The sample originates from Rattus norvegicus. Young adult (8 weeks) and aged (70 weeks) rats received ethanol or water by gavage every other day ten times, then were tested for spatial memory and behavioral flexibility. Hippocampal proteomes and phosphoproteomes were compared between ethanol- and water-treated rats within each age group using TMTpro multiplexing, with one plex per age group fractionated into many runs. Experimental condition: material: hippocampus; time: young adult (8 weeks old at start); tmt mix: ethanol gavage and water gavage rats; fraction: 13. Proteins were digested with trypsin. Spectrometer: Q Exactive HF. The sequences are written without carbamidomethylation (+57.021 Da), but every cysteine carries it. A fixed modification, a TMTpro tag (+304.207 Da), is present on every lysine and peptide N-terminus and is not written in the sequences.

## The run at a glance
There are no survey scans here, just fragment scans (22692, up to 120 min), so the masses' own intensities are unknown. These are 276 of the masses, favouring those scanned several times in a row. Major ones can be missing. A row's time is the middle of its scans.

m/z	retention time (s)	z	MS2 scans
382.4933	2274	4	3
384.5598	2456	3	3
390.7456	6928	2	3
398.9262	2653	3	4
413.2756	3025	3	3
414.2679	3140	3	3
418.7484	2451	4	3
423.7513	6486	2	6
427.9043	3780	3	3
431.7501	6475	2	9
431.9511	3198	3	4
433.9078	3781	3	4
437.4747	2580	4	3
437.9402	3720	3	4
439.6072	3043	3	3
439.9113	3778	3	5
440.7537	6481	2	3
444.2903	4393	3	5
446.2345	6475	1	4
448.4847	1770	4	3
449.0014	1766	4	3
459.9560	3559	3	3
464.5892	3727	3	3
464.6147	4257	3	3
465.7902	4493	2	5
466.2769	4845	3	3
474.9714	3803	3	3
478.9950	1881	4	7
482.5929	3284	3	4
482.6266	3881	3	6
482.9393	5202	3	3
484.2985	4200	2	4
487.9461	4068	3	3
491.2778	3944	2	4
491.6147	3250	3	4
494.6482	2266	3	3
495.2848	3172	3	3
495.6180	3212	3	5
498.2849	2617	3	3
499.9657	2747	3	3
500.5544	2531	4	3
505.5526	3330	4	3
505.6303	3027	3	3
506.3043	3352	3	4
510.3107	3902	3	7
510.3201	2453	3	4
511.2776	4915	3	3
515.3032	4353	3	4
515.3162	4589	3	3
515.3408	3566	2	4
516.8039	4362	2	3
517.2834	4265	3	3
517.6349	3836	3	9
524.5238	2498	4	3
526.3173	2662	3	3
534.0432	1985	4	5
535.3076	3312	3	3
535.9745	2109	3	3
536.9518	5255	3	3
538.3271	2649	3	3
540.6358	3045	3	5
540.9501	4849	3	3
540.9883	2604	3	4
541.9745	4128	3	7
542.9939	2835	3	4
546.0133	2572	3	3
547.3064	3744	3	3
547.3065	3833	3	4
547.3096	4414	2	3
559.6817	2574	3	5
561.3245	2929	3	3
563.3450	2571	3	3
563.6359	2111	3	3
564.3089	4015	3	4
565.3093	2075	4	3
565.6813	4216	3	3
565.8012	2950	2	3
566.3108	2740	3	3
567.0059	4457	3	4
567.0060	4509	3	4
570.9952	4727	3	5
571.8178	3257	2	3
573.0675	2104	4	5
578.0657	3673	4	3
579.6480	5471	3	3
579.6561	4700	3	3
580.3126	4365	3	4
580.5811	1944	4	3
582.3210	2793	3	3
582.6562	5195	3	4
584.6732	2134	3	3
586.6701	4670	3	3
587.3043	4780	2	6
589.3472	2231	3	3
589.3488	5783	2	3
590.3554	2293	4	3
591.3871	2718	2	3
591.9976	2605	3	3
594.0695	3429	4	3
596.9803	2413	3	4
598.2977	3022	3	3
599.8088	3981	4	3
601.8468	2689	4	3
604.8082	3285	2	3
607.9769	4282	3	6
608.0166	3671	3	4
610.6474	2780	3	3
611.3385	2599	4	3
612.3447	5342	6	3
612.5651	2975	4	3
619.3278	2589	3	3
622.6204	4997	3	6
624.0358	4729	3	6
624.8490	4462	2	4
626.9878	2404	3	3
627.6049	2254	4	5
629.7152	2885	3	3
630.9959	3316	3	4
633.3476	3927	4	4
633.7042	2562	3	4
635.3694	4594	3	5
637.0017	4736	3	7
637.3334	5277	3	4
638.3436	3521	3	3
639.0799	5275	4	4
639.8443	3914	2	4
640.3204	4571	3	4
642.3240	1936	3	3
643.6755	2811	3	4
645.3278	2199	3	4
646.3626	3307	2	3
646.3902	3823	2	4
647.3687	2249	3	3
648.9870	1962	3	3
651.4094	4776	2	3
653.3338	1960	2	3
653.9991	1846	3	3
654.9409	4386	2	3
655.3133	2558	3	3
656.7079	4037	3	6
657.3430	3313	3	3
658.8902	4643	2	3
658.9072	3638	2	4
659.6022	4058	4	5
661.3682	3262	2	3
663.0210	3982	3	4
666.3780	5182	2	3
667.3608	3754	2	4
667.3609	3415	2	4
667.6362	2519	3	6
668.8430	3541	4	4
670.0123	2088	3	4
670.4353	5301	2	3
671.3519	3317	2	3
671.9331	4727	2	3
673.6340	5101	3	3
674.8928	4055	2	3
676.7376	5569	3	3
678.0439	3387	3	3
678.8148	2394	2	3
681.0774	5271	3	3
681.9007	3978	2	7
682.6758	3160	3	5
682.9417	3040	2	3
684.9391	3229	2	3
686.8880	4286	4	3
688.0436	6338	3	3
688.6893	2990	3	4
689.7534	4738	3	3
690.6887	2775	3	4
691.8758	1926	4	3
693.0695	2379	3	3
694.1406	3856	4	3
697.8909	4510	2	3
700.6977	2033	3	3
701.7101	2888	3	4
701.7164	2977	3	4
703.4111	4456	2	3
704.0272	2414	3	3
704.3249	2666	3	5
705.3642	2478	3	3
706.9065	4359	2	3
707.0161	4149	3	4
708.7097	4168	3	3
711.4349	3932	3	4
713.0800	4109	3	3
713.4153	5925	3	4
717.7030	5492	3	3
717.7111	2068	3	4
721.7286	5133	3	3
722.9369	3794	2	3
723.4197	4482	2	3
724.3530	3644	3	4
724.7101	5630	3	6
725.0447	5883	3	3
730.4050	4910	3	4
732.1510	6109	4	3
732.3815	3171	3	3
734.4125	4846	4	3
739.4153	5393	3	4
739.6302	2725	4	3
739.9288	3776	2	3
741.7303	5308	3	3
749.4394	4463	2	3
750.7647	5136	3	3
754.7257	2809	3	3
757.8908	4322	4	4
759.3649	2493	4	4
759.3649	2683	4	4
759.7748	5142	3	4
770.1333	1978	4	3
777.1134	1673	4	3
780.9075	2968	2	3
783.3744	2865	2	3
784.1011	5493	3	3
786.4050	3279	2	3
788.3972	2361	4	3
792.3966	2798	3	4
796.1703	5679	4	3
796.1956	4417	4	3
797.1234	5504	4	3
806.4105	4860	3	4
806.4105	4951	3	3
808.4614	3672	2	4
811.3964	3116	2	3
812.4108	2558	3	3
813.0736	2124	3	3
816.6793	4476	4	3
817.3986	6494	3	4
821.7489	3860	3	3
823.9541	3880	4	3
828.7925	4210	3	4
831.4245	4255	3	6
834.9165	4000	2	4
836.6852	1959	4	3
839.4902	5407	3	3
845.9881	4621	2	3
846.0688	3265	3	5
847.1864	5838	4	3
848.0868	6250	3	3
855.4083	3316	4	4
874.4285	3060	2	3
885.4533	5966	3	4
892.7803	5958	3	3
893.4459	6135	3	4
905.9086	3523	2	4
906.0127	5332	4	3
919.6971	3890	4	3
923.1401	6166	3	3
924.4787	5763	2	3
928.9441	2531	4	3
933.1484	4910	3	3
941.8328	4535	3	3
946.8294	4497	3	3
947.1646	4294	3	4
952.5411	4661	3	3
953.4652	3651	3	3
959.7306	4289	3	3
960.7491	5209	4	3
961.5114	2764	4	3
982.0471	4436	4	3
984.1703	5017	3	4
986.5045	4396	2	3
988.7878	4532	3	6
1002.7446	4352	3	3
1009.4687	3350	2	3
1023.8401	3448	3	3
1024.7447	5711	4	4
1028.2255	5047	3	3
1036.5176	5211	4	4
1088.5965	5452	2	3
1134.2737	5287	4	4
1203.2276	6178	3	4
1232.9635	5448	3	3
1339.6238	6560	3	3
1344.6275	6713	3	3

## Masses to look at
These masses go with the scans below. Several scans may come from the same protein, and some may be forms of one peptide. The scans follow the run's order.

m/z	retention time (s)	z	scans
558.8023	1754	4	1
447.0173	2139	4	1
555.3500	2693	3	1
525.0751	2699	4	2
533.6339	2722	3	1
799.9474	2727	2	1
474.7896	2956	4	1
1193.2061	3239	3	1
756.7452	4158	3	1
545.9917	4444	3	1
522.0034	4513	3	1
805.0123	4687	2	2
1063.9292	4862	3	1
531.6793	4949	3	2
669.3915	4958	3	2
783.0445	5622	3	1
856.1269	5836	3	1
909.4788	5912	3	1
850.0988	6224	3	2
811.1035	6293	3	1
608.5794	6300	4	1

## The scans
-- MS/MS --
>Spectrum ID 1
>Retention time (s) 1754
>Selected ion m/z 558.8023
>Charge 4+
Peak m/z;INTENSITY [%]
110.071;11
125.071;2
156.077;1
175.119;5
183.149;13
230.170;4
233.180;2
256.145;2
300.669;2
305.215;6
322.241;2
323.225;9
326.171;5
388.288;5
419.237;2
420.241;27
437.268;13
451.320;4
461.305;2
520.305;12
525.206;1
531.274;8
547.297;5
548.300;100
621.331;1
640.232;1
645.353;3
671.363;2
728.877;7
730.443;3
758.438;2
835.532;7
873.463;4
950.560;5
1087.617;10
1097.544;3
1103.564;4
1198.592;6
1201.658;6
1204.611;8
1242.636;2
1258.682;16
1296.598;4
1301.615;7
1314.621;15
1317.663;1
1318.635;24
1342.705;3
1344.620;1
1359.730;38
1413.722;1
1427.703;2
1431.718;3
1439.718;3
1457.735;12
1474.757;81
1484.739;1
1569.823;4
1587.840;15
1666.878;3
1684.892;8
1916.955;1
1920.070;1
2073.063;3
Peak assignments: 175.119 y1 | 835.532 y4 | 950.560 y5 | 1087.617 y6 | 1201.658 y7 | 1258.682 y8 | 1359.730 y9 | 1474.757 y10 | 1587.840 y11 | 1684.892 y12 | 420.241 b1 | 548.300 b2 | 645.353 b3 | 758.438 b4 | 873.463 b5 | 621.331 y8-NH3²⁺ | 1342.705 y9-NH3 | 671.363 y9-H2O²⁺ | 1457.735 y10-NH3 | 728.877 y10-H2O²⁺ | 1569.823 y11-H2O | 1666.878 y12-H2O | 531.274 b2-NH3 | 520.305 a2 | 730.443 a4 | 326.171 internal PID | 110.071 imm. H | 305.215 whole tag
Possible peptides:
#1 DQPIDTGNHDEVKR	99%
From: Spectrin repeat containing nuclear envelope protein 1 (Syne1, A0ABK0LEP2)

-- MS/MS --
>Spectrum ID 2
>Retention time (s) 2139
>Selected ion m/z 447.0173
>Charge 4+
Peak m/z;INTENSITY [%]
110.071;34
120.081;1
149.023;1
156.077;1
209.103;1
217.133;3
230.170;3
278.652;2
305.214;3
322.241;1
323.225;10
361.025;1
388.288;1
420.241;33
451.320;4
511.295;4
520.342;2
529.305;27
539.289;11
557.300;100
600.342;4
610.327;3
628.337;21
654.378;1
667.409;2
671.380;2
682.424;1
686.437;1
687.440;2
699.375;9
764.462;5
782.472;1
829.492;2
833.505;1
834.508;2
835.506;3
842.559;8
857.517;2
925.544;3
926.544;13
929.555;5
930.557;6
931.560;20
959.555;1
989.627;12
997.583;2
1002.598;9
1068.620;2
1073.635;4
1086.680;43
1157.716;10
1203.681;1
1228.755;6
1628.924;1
Peak assignments: 451.320 y1 | 1157.716 y4 | 1228.755 y5 | 420.241 b1 | 557.300 b2 | 628.337 b3 | 539.289 b2-H2O | 610.327 b3-H2O | 529.305 a2 | 600.342 a3 | 209.103 internal HA | 110.071 imm. H | 305.214 whole tag
Possible peptides:
#1 DHAKE(-h2o)YK	85%
From: MTSS I-BAR domain containing 2 (Mtss2, D4A3S6)

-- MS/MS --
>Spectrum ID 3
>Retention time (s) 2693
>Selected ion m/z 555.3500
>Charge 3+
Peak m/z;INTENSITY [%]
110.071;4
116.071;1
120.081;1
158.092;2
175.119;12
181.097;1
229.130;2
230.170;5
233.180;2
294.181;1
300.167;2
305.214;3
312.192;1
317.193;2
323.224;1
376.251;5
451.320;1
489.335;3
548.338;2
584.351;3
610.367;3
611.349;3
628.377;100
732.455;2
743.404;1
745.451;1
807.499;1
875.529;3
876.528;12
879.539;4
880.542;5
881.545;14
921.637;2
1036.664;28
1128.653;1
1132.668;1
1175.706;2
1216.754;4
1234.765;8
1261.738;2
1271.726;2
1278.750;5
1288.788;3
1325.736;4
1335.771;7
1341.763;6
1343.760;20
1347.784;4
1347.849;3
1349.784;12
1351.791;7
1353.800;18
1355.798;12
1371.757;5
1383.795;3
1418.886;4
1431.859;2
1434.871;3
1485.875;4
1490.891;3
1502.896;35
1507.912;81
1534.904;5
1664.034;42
Peak assignments: 175.119 y1 | 317.193 y3 | 628.377 y6 | 743.404 y7 | 1175.706 y8 | 1288.788 y9 | 376.251 b1 | 489.335 b2 | 921.637 b3 | 1036.664 b4 | 1234.765 b6 | 1347.849 b7 | 1418.886 b8 | 158.092 y1-NH3 | 229.130 y2-NH3 | 300.167 y3-NH3 | 610.367 y6-H2O | 611.349 y6-NH3 | 1216.754 b6-H2O | 1664.034 precursor | 294.181 internal PTL-H2O | 312.192 internal PTL | 305.214 whole tag
Possible peptides:
#1 ALKDPTLAAR	99%
From: NT-3 growth factor receptor (Ntrk3, Q03351)

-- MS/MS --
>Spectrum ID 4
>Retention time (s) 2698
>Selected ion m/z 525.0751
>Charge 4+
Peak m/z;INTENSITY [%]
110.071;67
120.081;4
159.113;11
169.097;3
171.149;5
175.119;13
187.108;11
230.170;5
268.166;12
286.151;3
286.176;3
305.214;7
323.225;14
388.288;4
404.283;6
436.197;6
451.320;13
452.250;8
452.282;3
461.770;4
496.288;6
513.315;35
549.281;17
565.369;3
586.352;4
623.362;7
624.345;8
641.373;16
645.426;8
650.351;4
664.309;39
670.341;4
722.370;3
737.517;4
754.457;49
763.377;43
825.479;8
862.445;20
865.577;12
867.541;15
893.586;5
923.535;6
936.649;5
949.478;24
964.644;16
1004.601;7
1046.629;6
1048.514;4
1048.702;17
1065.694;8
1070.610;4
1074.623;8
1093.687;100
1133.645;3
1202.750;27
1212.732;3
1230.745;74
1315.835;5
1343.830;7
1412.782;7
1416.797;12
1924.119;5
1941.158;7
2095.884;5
Peak assignments: 175.119 y1 | 513.315 y4 | 641.373 y5 | 754.457 y6 | 867.541 y7 | 1004.601 y8 | 1133.645 y9 | 737.517 b1 | 865.577 b2 | 964.644 b3 | 1093.687 b4 | 1230.745 b5 | 1343.830 b6 | 286.151 y2-NH3 | 496.288 y4-NH3 | 624.345 y5-NH3 | 1212.732 b5-H2O | 936.649 a3 | 1065.694 a4 | 1202.750 a5 | 1315.835 a6 | 110.071 imm. H | 305.214 whole tag
Possible peptides:
#1 KQVEHIIQPLQR	99%
From: Spectrin repeat containing nuclear envelope protein 1 (Syne1, A0ABK0LEP2)

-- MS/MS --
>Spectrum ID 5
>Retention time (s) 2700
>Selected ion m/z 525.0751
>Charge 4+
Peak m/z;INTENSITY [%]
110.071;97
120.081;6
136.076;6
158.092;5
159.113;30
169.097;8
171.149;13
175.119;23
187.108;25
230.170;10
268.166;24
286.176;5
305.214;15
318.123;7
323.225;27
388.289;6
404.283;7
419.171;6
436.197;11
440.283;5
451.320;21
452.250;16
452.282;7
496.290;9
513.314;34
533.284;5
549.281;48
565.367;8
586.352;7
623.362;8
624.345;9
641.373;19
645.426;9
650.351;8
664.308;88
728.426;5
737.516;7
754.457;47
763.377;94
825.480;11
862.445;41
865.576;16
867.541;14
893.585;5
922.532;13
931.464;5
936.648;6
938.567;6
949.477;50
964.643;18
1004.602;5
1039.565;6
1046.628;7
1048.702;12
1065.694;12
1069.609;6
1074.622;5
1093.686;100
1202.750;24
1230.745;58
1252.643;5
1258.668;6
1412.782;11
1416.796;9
Same precursor as scan 4 and at about the same time. Shared peaks include that scan's b4, b5, y1, y4, y5, y6, y7 and y8.
Peak assignments: 175.119 y1 | 513.314 y4 | 641.373 y5 | 754.457 y6 | 867.541 y7 | 1004.602 y8 | 737.516 b1 | 865.576 b2 | 964.643 b3 | 1093.686 b4 | 1230.745 b5 | 158.092 y1-NH3 | 496.290 y4-NH3 | 624.345 y5-NH3 | 936.648 a3 | 1065.694 a4 | 1202.750 a5 | 110.071 imm. H | 305.214 whole tag
Possible peptides:
#1 KQVEHIIQPLQR	99%
From: Spectrin repeat containing nuclear envelope protein 1 (Syne1, A0ABK0LEP2)

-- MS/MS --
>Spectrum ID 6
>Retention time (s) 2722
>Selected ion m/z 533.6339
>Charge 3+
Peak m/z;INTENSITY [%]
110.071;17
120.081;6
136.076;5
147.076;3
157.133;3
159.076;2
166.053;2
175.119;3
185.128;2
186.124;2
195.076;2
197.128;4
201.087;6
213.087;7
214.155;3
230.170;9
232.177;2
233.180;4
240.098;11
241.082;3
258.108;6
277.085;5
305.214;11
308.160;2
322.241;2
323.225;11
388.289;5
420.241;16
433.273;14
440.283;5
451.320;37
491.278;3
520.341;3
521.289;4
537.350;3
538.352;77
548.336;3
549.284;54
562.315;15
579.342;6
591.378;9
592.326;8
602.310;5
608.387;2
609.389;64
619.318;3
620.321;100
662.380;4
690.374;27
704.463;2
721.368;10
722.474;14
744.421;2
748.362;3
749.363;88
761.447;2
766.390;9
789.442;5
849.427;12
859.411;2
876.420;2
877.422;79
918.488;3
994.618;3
Peak assignments: 451.320 y1 | 538.352 y2 | 609.389 y3 | 722.474 y4 | 420.241 b1 | 549.284 b2 | 620.321 b3 | 749.363 b4 | 877.422 b5 | 520.341 y2-H2O | 591.378 y3-H2O | 704.463 y4-H2O | 602.310 b3-H2O | 859.411 b5-H2O | 521.289 a2 | 592.326 a3 | 721.368 a4 | 849.427 a5 | 157.133 internal LA-CO | 159.076 internal AS | 185.128 internal LA | 201.087 internal EA | 240.098 internal EQ-H2O | 258.108 internal EQ | 305.214 whole tag
Possible peptides:
#1 DEAEQLASK	99%
From: Spectrin repeat containing nuclear envelope protein 1 (Syne1, A0ABK0LEP2)

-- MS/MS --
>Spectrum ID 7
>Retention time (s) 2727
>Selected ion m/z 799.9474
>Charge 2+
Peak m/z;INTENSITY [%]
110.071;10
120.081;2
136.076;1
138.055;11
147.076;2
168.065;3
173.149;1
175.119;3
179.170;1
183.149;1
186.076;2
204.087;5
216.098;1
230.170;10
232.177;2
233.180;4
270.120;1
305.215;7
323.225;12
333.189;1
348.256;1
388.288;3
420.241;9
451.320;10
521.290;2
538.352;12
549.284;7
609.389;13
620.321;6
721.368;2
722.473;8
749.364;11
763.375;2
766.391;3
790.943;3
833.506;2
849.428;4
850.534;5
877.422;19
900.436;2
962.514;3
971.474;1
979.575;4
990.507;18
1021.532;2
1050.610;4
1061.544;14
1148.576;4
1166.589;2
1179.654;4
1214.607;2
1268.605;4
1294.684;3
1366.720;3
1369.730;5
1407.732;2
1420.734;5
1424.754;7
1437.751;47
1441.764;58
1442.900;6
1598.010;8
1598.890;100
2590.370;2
Same neutral mass as scan 6, at another charge and at about the same time. Recurring here: that scan's b2, b3, b4, b5, y1, y2, y3 and y4.
Peak assignments: 451.320 y1 | 538.352 y2 | 609.389 y3 | 722.473 y4 | 850.534 y5 | 979.575 y6 | 1050.610 y7 | 1179.654 y8 | 420.241 b1 | 549.284 b2 | 620.321 b3 | 749.364 b4 | 877.422 b5 | 990.507 b6 | 1061.544 b7 | 1148.576 b8 | 833.506 y5-NH3 | 521.290 a2 | 721.368 a4 | 849.428 a5 | 962.514 a6 | 790.943 precursor-H2O²⁺ | 1598.890 precursor | 305.215 whole tag
Possible peptides:
#1 DEAEQLASK	99%
From: Spectrin repeat containing nuclear envelope protein 1 (Syne1, A0ABK0LEP2)

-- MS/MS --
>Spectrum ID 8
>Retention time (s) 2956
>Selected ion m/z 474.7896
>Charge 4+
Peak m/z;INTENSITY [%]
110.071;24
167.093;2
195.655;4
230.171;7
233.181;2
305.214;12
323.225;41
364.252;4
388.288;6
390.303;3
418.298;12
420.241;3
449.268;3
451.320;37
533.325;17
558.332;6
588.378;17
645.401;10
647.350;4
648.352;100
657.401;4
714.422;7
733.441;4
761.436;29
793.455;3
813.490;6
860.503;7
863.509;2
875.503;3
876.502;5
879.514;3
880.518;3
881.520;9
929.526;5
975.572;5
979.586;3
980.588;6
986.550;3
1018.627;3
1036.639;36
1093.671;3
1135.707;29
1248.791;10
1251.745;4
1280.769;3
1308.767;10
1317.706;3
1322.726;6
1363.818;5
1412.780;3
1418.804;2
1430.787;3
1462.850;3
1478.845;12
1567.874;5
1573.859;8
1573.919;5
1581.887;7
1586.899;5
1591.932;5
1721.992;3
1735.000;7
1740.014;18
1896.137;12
Peak assignments: 451.320 y1 | 588.378 y2 | 1135.707 y4 | 1248.791 y5 | 1363.818 y6 | 1478.845 y7 | 418.298 b1 | 533.325 b2 | 648.352 b3 | 761.436 b4 | 1308.767 b6 | 390.303 a1 | 733.441 a4 | 1280.769 a6 | 1896.137 precursor | 110.071 imm. H | 305.214 whole tag
Possible peptides:
#1 IDDLKDHK	99%
From: Spectrin repeat containing nuclear envelope protein 1 (Syne1, A0ABK0LEP2)

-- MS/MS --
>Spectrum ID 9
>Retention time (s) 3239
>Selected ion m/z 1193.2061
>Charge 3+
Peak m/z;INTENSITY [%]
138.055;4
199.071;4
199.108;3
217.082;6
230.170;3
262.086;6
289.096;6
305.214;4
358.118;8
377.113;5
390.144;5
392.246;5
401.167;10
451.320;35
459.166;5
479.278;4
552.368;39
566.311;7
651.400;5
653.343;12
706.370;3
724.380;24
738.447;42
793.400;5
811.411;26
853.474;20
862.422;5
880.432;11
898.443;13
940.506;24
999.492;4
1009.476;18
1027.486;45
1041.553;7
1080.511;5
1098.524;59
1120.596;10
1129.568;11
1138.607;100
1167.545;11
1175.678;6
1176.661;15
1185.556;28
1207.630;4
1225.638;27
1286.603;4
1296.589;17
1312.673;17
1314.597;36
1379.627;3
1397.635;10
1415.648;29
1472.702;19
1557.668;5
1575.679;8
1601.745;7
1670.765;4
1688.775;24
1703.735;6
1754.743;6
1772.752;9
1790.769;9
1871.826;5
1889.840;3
Peak assignments: 451.320 y1 | 552.368 y2 | 738.447 y3 | 853.474 y4 | 940.506 y5 | 1041.553 y6 | 1138.607 y7 | 1225.638 y8 | 1312.673 y9 | 1472.702 y10 | 1601.745 y11 | 1688.775 y12 | 392.246 b1 | 479.278 b2 | 566.311 b3 | 653.343 b4 | 724.380 b5 | 811.411 b6 | 898.443 b7 | 1027.486 b8 | 1098.524 b9 | 1185.556 b10 | 1314.597 b11 | 1415.648 b12 | 1575.679 b13 | 1703.735 b14 | 1790.769 b15 | 1889.840 b16 | 1120.596 y7-H2O | 1207.630 y8-H2O | 1670.765 y12-H2O | 706.370 b5-H2O | 793.400 b6-H2O | 880.432 b7-H2O | 1009.476 b8-H2O | 1080.511 b9-H2O | 1167.545 b10-H2O | 1296.589 b11-H2O | 1397.635 b12-H2O | 1557.668 b13-H2O | 1772.752 b15-H2O | 1871.826 b16-H2O | 999.492 a8 | 1286.603 a11 | 199.071 internal SE-H2O | 199.108 internal PT | 217.082 internal SE | 262.086 internal TC | 289.096 internal CQ | 377.113 internal SEC | 390.144 internal TCQ | 401.167 internal PTSD | 305.214 whole tag
Possible peptides:
#1 SSSSASSEASETCQSVSECSSPTSDWTK	99%
From: MTSS I-BAR domain containing 2 (Mtss2, D4A3S6)

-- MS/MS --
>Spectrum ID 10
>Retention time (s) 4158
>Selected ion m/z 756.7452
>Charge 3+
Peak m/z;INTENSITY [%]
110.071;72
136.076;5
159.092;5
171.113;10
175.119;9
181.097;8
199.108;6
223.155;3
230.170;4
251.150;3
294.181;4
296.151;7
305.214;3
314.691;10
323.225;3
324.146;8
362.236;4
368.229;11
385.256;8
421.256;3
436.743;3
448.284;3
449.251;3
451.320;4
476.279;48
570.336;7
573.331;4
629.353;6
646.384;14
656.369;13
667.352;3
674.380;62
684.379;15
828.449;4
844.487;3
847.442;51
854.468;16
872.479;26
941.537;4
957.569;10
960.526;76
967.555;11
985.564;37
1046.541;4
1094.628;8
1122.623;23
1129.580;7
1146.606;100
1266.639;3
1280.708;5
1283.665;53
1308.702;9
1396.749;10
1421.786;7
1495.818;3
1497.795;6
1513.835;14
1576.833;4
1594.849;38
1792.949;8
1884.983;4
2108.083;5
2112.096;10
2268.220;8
Peak assignments: 175.119 y1 | 385.256 y3 | 570.336 y5 | 684.379 y6 | 847.442 y7 | 960.526 y8 | 1146.606 y9 | 1283.665 y10 | 1396.749 y11 | 1497.795 y12 | 1594.849 y13 | 1792.949 y15 | 362.236 b1 | 476.279 b2 | 573.331 b3 | 674.380 b4 | 872.479 b6 | 985.564 b7 | 1122.623 b8 | 1308.702 b9 | 1421.786 b10 | 368.229 y3-NH3 | 667.352 y6-NH3 | 1129.580 y9-NH3 | 1266.639 y10-NH3 | 1576.833 y13-H2O | 656.369 b4-H2O | 854.468 b6-H2O | 967.555 b7-H2O | 448.284 a2 | 646.384 a4 | 844.487 a6 | 957.569 a7 | 1094.628 a8 | 1280.708 a9 | 2268.220 precursor | 171.113 internal PT-CO | 181.097 internal PT-H2O | 199.108 internal PT | 223.155 internal LH-CO | 251.150 internal LH | 296.151 internal HW-CO | 324.146 internal HW | 449.251 internal PTLH | 110.071 imm. H | 136.076 imm. Y | 159.092 imm. W | 305.214 whole tag
Possible peptides:
#1 GNPTPTLHWLYNGQPLR	99%
From: NT-3 growth factor receptor (Ntrk3, Q03351)

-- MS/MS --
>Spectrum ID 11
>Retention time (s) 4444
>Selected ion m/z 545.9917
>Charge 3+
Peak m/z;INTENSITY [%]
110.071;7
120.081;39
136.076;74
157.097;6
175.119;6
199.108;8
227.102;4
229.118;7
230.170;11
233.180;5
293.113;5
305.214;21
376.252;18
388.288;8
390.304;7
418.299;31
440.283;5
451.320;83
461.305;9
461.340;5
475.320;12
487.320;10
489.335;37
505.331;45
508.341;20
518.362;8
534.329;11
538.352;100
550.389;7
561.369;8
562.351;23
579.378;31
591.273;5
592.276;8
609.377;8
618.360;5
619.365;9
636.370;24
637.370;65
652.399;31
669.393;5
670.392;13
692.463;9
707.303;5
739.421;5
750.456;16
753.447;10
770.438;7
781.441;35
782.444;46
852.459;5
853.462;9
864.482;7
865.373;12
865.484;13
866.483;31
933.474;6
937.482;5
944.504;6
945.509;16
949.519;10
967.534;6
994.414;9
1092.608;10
Peak assignments: 451.320 y1 | 579.378 y2 | 692.463 y3 | 376.252 b1 | 489.335 b2 | 652.399 b3 | 781.441 b4 | 944.504 b5 | 561.369 y2-H2O | 562.351 y2-NH3 | 967.534 y5-NH3 | 461.340 a2 | 753.447 a4 | 136.076 imm. Y | 305.214 whole tag
Possible peptides:
#1 AIYEYLQK	99%
From: Spectrin repeat containing nuclear envelope protein 1 (Syne1, A0ABK0LEP2)

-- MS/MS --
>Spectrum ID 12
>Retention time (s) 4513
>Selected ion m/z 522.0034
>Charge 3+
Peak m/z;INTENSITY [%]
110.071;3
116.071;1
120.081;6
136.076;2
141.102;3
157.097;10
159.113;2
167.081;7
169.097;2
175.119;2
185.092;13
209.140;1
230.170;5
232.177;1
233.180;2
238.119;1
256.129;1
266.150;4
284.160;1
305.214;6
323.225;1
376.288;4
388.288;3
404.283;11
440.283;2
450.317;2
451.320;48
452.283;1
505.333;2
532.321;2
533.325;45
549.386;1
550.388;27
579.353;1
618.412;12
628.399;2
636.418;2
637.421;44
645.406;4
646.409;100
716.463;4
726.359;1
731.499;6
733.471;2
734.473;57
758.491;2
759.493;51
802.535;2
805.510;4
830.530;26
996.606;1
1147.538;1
Peak assignments: 451.320 y1 | 550.388 y2 | 637.421 y3 | 734.473 y4 | 805.510 y5 | 404.283 b1 | 533.325 b2 | 646.409 b3 | 759.493 b4 | 830.530 b5 | 716.463 y4-H2O | 628.399 b3-H2O | 996.606 b7-H2O | 376.288 a1 | 505.333 a2 | 618.412 a3 | 731.499 a4 | 802.535 a5 | 141.102 internal AP-CO | 157.097 internal PS-CO | 167.081 internal PS-H2O | 169.097 internal AP | 185.092 internal PS | 238.119 internal APS-H2O | 256.129 internal APS | 266.150 internal PSV-H2O | 284.160 internal PSV | 305.214 whole tag
Possible peptides:
#1 VELLAPSVK	99%
From: Spectrin repeat containing nuclear envelope protein 1 (Syne1, A0ABK0LEP2)

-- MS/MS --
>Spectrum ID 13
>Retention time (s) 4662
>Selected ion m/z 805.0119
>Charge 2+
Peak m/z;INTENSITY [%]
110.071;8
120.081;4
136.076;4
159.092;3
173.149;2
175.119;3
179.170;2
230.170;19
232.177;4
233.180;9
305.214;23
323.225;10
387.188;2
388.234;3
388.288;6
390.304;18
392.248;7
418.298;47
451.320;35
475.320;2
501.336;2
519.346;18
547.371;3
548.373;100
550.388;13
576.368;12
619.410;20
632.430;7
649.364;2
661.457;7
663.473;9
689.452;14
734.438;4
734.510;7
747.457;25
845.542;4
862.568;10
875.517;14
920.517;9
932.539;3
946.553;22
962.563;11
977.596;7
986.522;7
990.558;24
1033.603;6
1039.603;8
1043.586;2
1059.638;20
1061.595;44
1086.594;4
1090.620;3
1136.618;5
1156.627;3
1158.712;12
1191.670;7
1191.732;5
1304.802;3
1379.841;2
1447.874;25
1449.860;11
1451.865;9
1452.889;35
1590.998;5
Peak assignments: 451.320 y1 | 550.388 y2 | 663.473 y3 | 734.510 y4 | 862.568 y5 | 977.596 y6 | 1191.732 y8 | 418.298 b1 | 519.346 b2 | 632.430 b3 | 747.457 b4 | 875.517 b5 | 946.553 b6 | 1059.638 b7 | 1158.712 b8 | 845.542 y5-NH3 | 501.336 b2-H2O | 390.304 a1 | 305.214 whole tag
Possible peptides:
#1 LTLDQALVK	99%
From: Spectrin repeat containing nuclear envelope protein 1 (Syne1, A0ABK0LEP2)

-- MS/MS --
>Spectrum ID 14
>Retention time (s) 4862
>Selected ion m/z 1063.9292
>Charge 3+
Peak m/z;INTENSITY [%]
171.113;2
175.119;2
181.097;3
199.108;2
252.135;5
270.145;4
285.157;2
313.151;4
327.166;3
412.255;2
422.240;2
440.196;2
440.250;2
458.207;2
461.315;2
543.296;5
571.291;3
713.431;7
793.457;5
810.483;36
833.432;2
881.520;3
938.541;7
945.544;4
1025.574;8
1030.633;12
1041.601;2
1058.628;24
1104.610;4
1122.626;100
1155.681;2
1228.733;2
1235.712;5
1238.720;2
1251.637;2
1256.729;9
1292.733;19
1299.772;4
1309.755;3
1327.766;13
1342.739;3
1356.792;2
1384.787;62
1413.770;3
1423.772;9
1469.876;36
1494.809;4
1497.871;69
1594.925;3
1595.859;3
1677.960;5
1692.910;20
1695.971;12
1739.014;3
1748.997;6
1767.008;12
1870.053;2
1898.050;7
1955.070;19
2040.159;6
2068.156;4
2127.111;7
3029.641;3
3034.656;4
Peak assignments: 175.119 y1 | 713.431 y7 | 810.483 y8 | 881.520 y9 | 938.541 y10 | 1025.574 y11 | 1122.626 y12 | 1235.712 y13 | 1292.733 y14 | 1423.772 y15 | 1494.809 y16 | 1595.859 y17 | 1692.910 y18 | 461.315 b1 | 945.544 b7 | 1058.628 b8 | 1155.681 b9 | 1256.729 b10 | 1327.766 b11 | 1384.787 b12 | 1497.871 b13 | 1594.925 b14 | 1695.971 b15 | 1767.008 b16 | 1898.050 b17 | 1955.070 b18 | 2068.156 b19 | 793.457 y8-NH3 | 1104.610 y12-H2O | 1041.601 b8-NH3 | 1238.720 b10-H2O | 1309.755 b11-H2O | 1677.960 b15-H2O | 1748.997 b16-H2O | 1030.633 a8 | 1228.733 a10 | 1299.772 a11 | 1356.792 a12 | 1469.876 a13 | 1739.014 a16 | 1870.053 a17 | 2040.159 a19 | 171.113 internal GL | 181.097 internal PT-H2O | 199.108 internal PT | 252.135 internal PPG | 270.145 internal PTA | 313.151 internal PSGA | 327.166 internal PTAG | 422.240 internal PPGVA | 440.250 internal PTAGL | 458.207 internal PTAMG | 571.291 internal PTAMGL
Possible peptides:
#1 RPASTAGLPTAGLPTAMGLPSGAPPGVATIR	99%
From: MTSS I-BAR domain containing 2 (Mtss2, D4A3S6)

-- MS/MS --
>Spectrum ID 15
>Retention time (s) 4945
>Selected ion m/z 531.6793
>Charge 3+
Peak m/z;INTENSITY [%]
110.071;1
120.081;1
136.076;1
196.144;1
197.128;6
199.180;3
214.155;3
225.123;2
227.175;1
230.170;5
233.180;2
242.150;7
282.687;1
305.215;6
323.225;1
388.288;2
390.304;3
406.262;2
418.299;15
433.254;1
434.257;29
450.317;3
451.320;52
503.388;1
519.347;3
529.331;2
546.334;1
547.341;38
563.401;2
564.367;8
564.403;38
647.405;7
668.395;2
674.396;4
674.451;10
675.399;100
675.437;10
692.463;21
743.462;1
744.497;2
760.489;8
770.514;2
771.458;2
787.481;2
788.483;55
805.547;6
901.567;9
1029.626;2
Peak assignments: 451.320 y1 | 564.403 y2 | 692.463 y3 | 805.547 y4 | 434.257 b1 | 547.341 b2 | 675.399 b3 | 788.483 b4 | 901.567 b5 | 1029.626 b6 | 674.451 y3-H2O | 675.437 y3-NH3 | 529.331 b2-H2O | 771.458 b4-NH3 | 406.262 a1 | 519.347 a2 | 647.405 a3 | 760.489 a4 | 199.180 internal LL-CO | 214.155 internal IQ-CO | 227.175 internal LL | 242.150 internal IQ | 305.215 whole tag
Possible peptides:
#1 EIQLLQLK	99%
From: Spectrin repeat containing nuclear envelope protein 1 (Syne1, A0ABK0LEP2)

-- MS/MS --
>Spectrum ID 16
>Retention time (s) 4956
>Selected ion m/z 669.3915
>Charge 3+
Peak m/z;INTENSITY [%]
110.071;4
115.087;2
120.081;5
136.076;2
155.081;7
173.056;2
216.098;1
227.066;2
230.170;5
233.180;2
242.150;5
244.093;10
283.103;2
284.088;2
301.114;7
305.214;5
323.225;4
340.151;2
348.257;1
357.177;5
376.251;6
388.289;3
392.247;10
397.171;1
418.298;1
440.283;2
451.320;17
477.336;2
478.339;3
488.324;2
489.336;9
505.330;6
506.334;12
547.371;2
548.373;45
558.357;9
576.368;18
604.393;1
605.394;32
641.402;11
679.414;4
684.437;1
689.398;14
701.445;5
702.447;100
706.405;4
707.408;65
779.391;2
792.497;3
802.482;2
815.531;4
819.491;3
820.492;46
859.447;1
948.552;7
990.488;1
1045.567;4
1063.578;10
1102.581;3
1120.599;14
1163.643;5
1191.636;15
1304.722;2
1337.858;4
Peak assignments: 451.320 y1 | 548.373 y2 | 605.394 y3 | 702.447 y4 | 815.531 y5 | 376.251 b1 | 489.336 b2 | 576.368 b3 | 707.408 b4 | 820.492 b5 | 948.552 b6 | 1063.578 b7 | 1120.599 b8 | 1191.636 b9 | 1304.722 b10 | 684.437 y4-H2O | 558.357 b3-H2O | 689.398 b4-H2O | 802.482 b5-H2O | 1045.567 b7-H2O | 1102.581 b8-H2O | 348.257 a1 | 679.414 a4 | 792.497 a5 | 1163.643 a9 | 155.081 internal PG | 173.056 internal DG | 216.098 internal QD-CO | 242.150 internal LQ | 244.093 internal QD | 301.114 internal QDG | 357.177 internal LQD | 305.214 whole tag
Possible peptides:
#1 ALSMLQDGALPGPK	99%
From: Spectrin repeat containing nuclear envelope protein 1 (Syne1, A0ABK0LEP2)

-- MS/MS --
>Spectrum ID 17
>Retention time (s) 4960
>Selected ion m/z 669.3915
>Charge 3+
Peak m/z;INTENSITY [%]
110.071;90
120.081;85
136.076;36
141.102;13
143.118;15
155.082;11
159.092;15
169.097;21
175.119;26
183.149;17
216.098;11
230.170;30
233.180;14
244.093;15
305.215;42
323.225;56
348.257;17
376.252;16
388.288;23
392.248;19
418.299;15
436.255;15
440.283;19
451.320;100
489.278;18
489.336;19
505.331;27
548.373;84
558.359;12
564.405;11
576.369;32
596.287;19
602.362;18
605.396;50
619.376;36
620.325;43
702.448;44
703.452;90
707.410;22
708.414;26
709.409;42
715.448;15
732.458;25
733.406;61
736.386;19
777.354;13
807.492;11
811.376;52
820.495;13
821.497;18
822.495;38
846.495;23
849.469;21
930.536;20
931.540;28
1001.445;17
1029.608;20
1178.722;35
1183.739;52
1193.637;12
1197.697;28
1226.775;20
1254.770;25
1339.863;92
Same precursor as scan 16 and at about the same time. Recurring here: that scan's b2, b3, b4, b5, y1, y2, y3 and y4.
Peak assignments: 451.320 y1 | 548.373 y2 | 605.396 y3 | 702.448 y4 | 376.252 b1 | 489.336 b2 | 576.369 b3 | 707.410 b4 | 820.495 b5 | 558.359 b3-H2O | 930.536 b6-H2O | 348.257 a1 | 244.093 internal DGA | 305.215 whole tag
Possible peptides:
#1 ALSMLQDGALPGPK	99%
From: Spectrin repeat containing nuclear envelope protein 1 (Syne1, A0ABK0LEP2)
Probably co-isolated: MCSQPAVSQLLSNIR/3 at m/z 670.03, with 175.119 y1 | 489.278 y4 | 596.287 b2 | 602.362 y5 | 715.448 y6 | 811.376 b4 | 1029.608 y9 | 1197.697 y11

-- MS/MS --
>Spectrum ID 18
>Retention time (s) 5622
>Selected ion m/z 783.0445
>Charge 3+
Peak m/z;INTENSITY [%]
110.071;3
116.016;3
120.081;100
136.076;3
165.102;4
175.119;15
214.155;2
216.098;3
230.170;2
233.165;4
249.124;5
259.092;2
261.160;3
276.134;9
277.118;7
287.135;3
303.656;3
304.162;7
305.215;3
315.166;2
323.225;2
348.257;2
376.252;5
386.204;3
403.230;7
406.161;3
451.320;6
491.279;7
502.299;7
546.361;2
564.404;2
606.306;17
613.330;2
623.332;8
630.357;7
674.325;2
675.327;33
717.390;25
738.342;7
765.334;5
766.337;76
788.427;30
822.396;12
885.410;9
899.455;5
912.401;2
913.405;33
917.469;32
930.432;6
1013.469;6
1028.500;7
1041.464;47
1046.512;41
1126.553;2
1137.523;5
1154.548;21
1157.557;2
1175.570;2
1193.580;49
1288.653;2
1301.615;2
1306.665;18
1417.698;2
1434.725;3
Peak assignments: 175.119 y1 | 304.162 y2 | 403.230 y3 | 502.299 y4 | 630.357 y5 | 717.390 y6 | 788.427 y7 | 917.469 y8 | 1046.512 y9 | 1193.580 y10 | 1306.665 y11 | 1434.725 y12 | 376.252 b1 | 491.279 b2 | 606.306 b3 | 766.337 b4 | 913.405 b5 | 1041.464 b6 | 1154.548 b7 | 1301.615 b8 | 287.135 y2-NH3 | 386.204 y3-NH3 | 613.330 y5-NH3 | 899.455 y8-H2O | 1028.500 y9-H2O | 1175.570 y10-H2O | 1288.653 y11-H2O | 1417.698 y12-NH3 | 1137.523 b7-NH3 | 348.257 a1 | 738.342 a4 | 885.410 a5 | 1013.469 a6 | 1126.553 a7 | 216.098 internal SQ | 233.165 internal LF-CO | 249.124 internal FE-CO | 259.092 internal EE | 261.160 internal LF | 276.134 internal FQ | 277.118 internal FE | 315.166 internal SQV | 406.161 internal FEE | 120.081 imm. F | 305.215 whole tag
Possible peptides:
#1 ADDCFQLFEEASQVVER	99%
From: Spectrin repeat containing nuclear envelope protein 1 (Syne1, A0ABK0LEP2)

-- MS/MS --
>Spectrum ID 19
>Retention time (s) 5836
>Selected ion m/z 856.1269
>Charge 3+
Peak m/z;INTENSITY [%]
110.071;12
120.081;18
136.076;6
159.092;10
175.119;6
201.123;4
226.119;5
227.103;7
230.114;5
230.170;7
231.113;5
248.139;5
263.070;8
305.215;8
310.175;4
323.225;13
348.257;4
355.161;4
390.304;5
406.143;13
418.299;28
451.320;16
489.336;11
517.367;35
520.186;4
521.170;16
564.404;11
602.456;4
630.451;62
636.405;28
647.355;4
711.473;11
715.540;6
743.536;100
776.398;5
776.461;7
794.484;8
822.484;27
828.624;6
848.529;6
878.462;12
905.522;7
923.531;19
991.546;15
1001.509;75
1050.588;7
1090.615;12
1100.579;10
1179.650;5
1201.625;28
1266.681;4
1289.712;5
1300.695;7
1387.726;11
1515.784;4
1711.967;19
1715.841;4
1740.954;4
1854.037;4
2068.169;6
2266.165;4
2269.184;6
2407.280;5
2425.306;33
Peak assignments: 175.119 y1 | 647.355 y5 | 776.398 y6 | 1001.509 y8 | 1100.579 y9 | 1201.625 y10 | 1300.695 y11 | 1387.726 y12 | 1515.784 y13 | 418.299 b1 | 489.336 b2 | 636.405 b3 | 822.484 b4 | 923.531 b5 | 1179.650 b7 | 1266.681 b8 | 905.522 b5-H2O | 390.304 a1 | 794.484 a4 | 355.161 internal PQE | 120.081 imm. F | 159.092 imm. W | 305.215 whole tag
Possible peptides:
#1 LAFWTQQSVTVPQELEMVR	99%
From: Spectrin repeat containing nuclear envelope protein 1 (Syne1, A0ABK0LEP2)

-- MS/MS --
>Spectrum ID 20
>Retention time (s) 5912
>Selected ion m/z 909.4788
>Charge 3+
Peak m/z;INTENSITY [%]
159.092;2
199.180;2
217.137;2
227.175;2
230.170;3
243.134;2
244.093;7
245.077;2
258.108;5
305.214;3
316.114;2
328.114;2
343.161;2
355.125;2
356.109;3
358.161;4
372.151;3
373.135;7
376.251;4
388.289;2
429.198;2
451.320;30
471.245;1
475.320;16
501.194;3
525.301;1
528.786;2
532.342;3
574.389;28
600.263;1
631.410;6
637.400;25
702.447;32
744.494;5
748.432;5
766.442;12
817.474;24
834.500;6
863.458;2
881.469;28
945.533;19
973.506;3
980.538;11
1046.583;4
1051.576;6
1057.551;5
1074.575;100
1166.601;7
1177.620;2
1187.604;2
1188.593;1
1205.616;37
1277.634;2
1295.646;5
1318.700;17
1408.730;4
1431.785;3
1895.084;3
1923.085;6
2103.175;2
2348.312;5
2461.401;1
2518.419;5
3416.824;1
Peak assignments: 451.320 y1 | 637.400 y2 | 766.442 y3 | 881.469 y4 | 980.538 y5 | 1051.576 y6 | 1166.601 y7 | 1295.646 y8 | 1408.730 y9 | 376.251 b1 | 475.320 b2 | 574.389 b3 | 702.447 b4 | 817.474 b5 | 945.533 b6 | 1074.575 b7 | 1205.616 b8 | 1318.700 b9 | 1431.785 b10 | 748.432 y3-H2O | 863.458 y4-H2O | 1277.634 y8-H2O | 1057.551 b7-NH3 | 1187.604 b8-H2O | 1188.593 b8-NH3 | 1046.583 a7 | 1177.620 a8 | 199.180 internal IL-CO | 227.175 internal IL | 243.134 internal LE | 244.093 internal QD | 245.077 internal ED | 258.108 internal QE | 316.114 internal EDA | 343.161 internal VQD | 355.125 internal DQE-H2O | 358.161 internal LED | 372.151 internal QDQ | 373.135 internal DQE | 429.198 internal LEDA | 471.245 internal ILED | 501.194 internal QDQE | 159.092 imm. W | 305.214 whole tag
Possible peptides:
#1 AVVQDQEMILEDAVDEWK	99%
From: Spectrin repeat containing nuclear envelope protein 1 (Syne1, A0ABK0LEP2)

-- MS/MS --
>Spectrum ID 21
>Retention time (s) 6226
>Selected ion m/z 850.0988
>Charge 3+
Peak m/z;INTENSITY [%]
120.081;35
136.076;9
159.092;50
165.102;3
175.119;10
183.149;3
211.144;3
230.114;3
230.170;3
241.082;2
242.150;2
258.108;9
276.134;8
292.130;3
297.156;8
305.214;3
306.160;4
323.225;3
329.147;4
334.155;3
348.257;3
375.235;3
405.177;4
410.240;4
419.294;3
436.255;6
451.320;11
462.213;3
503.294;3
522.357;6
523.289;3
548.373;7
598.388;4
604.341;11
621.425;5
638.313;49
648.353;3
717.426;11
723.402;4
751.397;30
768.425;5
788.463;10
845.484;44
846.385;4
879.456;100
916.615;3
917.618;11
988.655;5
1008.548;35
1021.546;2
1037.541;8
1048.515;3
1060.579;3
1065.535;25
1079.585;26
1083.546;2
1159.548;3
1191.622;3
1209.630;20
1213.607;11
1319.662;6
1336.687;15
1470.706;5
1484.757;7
Peak assignments: 175.119 y1 | 375.235 y3 | 503.294 y4 | 604.341 y5 | 717.426 y6 | 788.463 y7 | 845.484 y8 | 1008.548 y9 | 1079.585 y10 | 1336.687 y12 | 436.255 b1 | 523.289 b2 | 638.313 b3 | 751.397 b4 | 879.456 b5 | 1065.535 b6 | 1319.662 y12-NH3 | 1048.515 b6-NH3 | 723.402 a4 | 1037.541 a6 | 230.114 internal TQ | 242.150 internal IQ | 258.108 internal QE | 276.134 internal FQ | 292.130 internal AYG | 306.160 internal WF-CO | 329.147 internal QEA | 334.155 internal WF | 405.177 internal FQE | 462.213 internal QWF | 120.081 imm. F | 136.076 imm. Y | 159.092 imm. W | 305.214 whole tag
Possible peptides:
#1 MSDIQWFQEAYGALTQTVR	99%
From: Phosphomevalonate kinase (Pmvk, F7FJH6)

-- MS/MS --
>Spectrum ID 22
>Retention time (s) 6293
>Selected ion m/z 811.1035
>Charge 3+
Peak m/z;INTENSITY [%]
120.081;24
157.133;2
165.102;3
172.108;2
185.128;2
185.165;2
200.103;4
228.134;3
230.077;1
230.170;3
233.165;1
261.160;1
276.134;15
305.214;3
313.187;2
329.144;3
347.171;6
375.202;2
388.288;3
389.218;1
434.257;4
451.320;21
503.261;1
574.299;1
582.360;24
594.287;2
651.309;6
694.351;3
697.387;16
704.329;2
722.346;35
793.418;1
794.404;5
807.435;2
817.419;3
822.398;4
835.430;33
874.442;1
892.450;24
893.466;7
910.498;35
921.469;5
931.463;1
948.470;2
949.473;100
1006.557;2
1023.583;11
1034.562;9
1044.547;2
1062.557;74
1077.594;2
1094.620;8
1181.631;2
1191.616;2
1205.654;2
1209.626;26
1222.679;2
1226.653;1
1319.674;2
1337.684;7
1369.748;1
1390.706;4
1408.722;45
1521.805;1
Peak assignments: 451.320 y1 | 582.360 y2 | 697.387 y3 | 910.498 y5 | 1023.583 y6 | 1094.620 y7 | 1222.679 y8 | 1369.748 y9 | 434.257 b1 | 594.287 b2 | 651.309 b3 | 722.346 b4 | 835.430 b5 | 892.450 b6 | 949.473 b7 | 1062.557 b8 | 1209.626 b9 | 1337.684 b10 | 1408.722 b11 | 1521.805 b12 | 793.418 y4-H2O | 794.404 y4-NH3 | 893.466 y5-NH3 | 1006.557 y6-NH3 | 1077.594 y7-NH3 | 1205.654 y8-NH3 | 704.329 b4-H2O | 817.419 b5-H2O | 874.442 b6-H2O | 931.463 b7-H2O | 1044.547 b8-H2O | 1191.616 b9-H2O | 1319.674 b10-H2O | 1390.706 b11-H2O | 694.351 a4 | 807.435 a5 | 1034.562 a8 | 1181.631 a9 | 157.133 internal AL-CO | 172.108 internal QA-CO | 185.128 internal AL | 200.103 internal QA | 228.134 internal LGG | 230.077 internal ND | 233.165 internal LF-CO | 261.160 internal LF | 276.134 internal FQ | 313.187 internal QAI | 329.144 internal VND | 347.171 internal FQA | 375.202 internal GGLF | 389.218 internal LFQ | 120.081 imm. F | 305.214 whole tag
Possible peptides:
#1 ECGALGGLFQAIVNDMK	99%
From: MTSS I-BAR domain containing 2 (Mtss2, D4A3S6)

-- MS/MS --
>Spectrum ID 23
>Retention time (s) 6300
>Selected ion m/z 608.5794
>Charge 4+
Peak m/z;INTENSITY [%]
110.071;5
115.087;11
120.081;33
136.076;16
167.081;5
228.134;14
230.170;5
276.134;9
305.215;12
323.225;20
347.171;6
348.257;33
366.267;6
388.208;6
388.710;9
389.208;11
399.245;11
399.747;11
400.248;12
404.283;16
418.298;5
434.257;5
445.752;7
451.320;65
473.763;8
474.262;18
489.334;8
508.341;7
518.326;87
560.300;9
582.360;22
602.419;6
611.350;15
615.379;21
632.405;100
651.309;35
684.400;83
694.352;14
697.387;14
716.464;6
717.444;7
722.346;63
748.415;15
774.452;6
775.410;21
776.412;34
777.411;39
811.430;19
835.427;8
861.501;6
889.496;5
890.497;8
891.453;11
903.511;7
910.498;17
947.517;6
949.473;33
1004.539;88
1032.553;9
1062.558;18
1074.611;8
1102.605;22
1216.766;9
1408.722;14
The same neutral mass as scan 22, at another charge and at about the same time. The peaks in common include that scan's b5, b7, b8, b11, y1, y2, y3 and y5.
Peak assignments: 451.320 y1 | 582.360 y2 | 697.387 y3 | 811.430 y4 | 910.498 y5 | 434.257 b1 | 651.309 b3 | 722.346 b4 | 835.427 b5 | 949.473 b7 | 1062.558 b8 | 1408.722 b11 | 694.352 a4 | 228.134 internal LGG | 347.171 internal FQA | 120.081 imm. F | 305.215 whole tag
Possible peptides:
#1 ECGALGGLFQAIVNDMK	99%
From: MTSS I-BAR domain containing 2 (Mtss2, D4A3S6)

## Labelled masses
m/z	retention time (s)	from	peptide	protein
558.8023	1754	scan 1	DQPIDTGNHDEVKR	Syne1
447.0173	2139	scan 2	DHAKE(-h2o)YK	Mtss2
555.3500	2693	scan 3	ALKDPTLAAR	Ntrk3
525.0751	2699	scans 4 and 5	KQVEHIIQPLQR	Syne1
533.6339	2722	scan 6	DEAEQLASK	Syne1
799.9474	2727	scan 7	DEAEQLASK	Syne1
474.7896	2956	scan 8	IDDLKDHK	Syne1
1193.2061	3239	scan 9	SSSSASSEASETCQSVSECSSPTSDWTK	Mtss2
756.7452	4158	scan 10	GNPTPTLHWLYNGQPLR	Ntrk3
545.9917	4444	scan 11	AIYEYLQK	Syne1
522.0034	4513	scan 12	VELLAPSVK	Syne1
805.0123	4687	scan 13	LTLDQALVK	Syne1
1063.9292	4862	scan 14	RPASTAGLPTAGLPTAMGLPSGAPPGVATIR	Mtss2
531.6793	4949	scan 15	EIQLLQLK	Syne1
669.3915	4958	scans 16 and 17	ALSMLQDGALPGPK	Syne1
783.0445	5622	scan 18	ADDCFQLFEEASQVVER	Syne1
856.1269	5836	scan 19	LAFWTQQSVTVPQELEMVR	Syne1
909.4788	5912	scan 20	AVVQDQEMILEDAVDEWK	Syne1
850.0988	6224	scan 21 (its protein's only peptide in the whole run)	MSDIQWFQEAYGALTQTVR	Pmvk (rests on one peptide)
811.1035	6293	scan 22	ECGALGGLFQAIVNDMK	Mtss2
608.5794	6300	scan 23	ECGALGGLFQAIVNDMK	Mtss2

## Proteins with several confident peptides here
- Scans 1, 4, 5, 6, 7, 8, 11, 12, 13, 15, 16, 17, 18, 19 and 20: 12 peptides of Spectrin repeat containing nuclear envelope protein 1 (Syne1, A0ABK0LEP2). These scans cover residues 353-364, 368-376, 1142-1155, 1834-1850, 2888-2896, 3623-3630, 4280-4287, 5185-5202, 5263-5276, 6163-6171, 6821-6839 and 6948-6955 of its 8820 residues.
- Scans 2, 9, 14, 22 and 23: 4 peptides of MTSS I-BAR domain containing 2 (Mtss2, D4A3S6). These scans cover residues 7-23, 124-130, 351-378 and 533-563 of its 750 residues.
- Scans 3 and 10: 2 peptides of NT-3 growth factor receptor (Ntrk3, Q03351). These scans cover residues 327-343 and 573-582 of its 864 residues.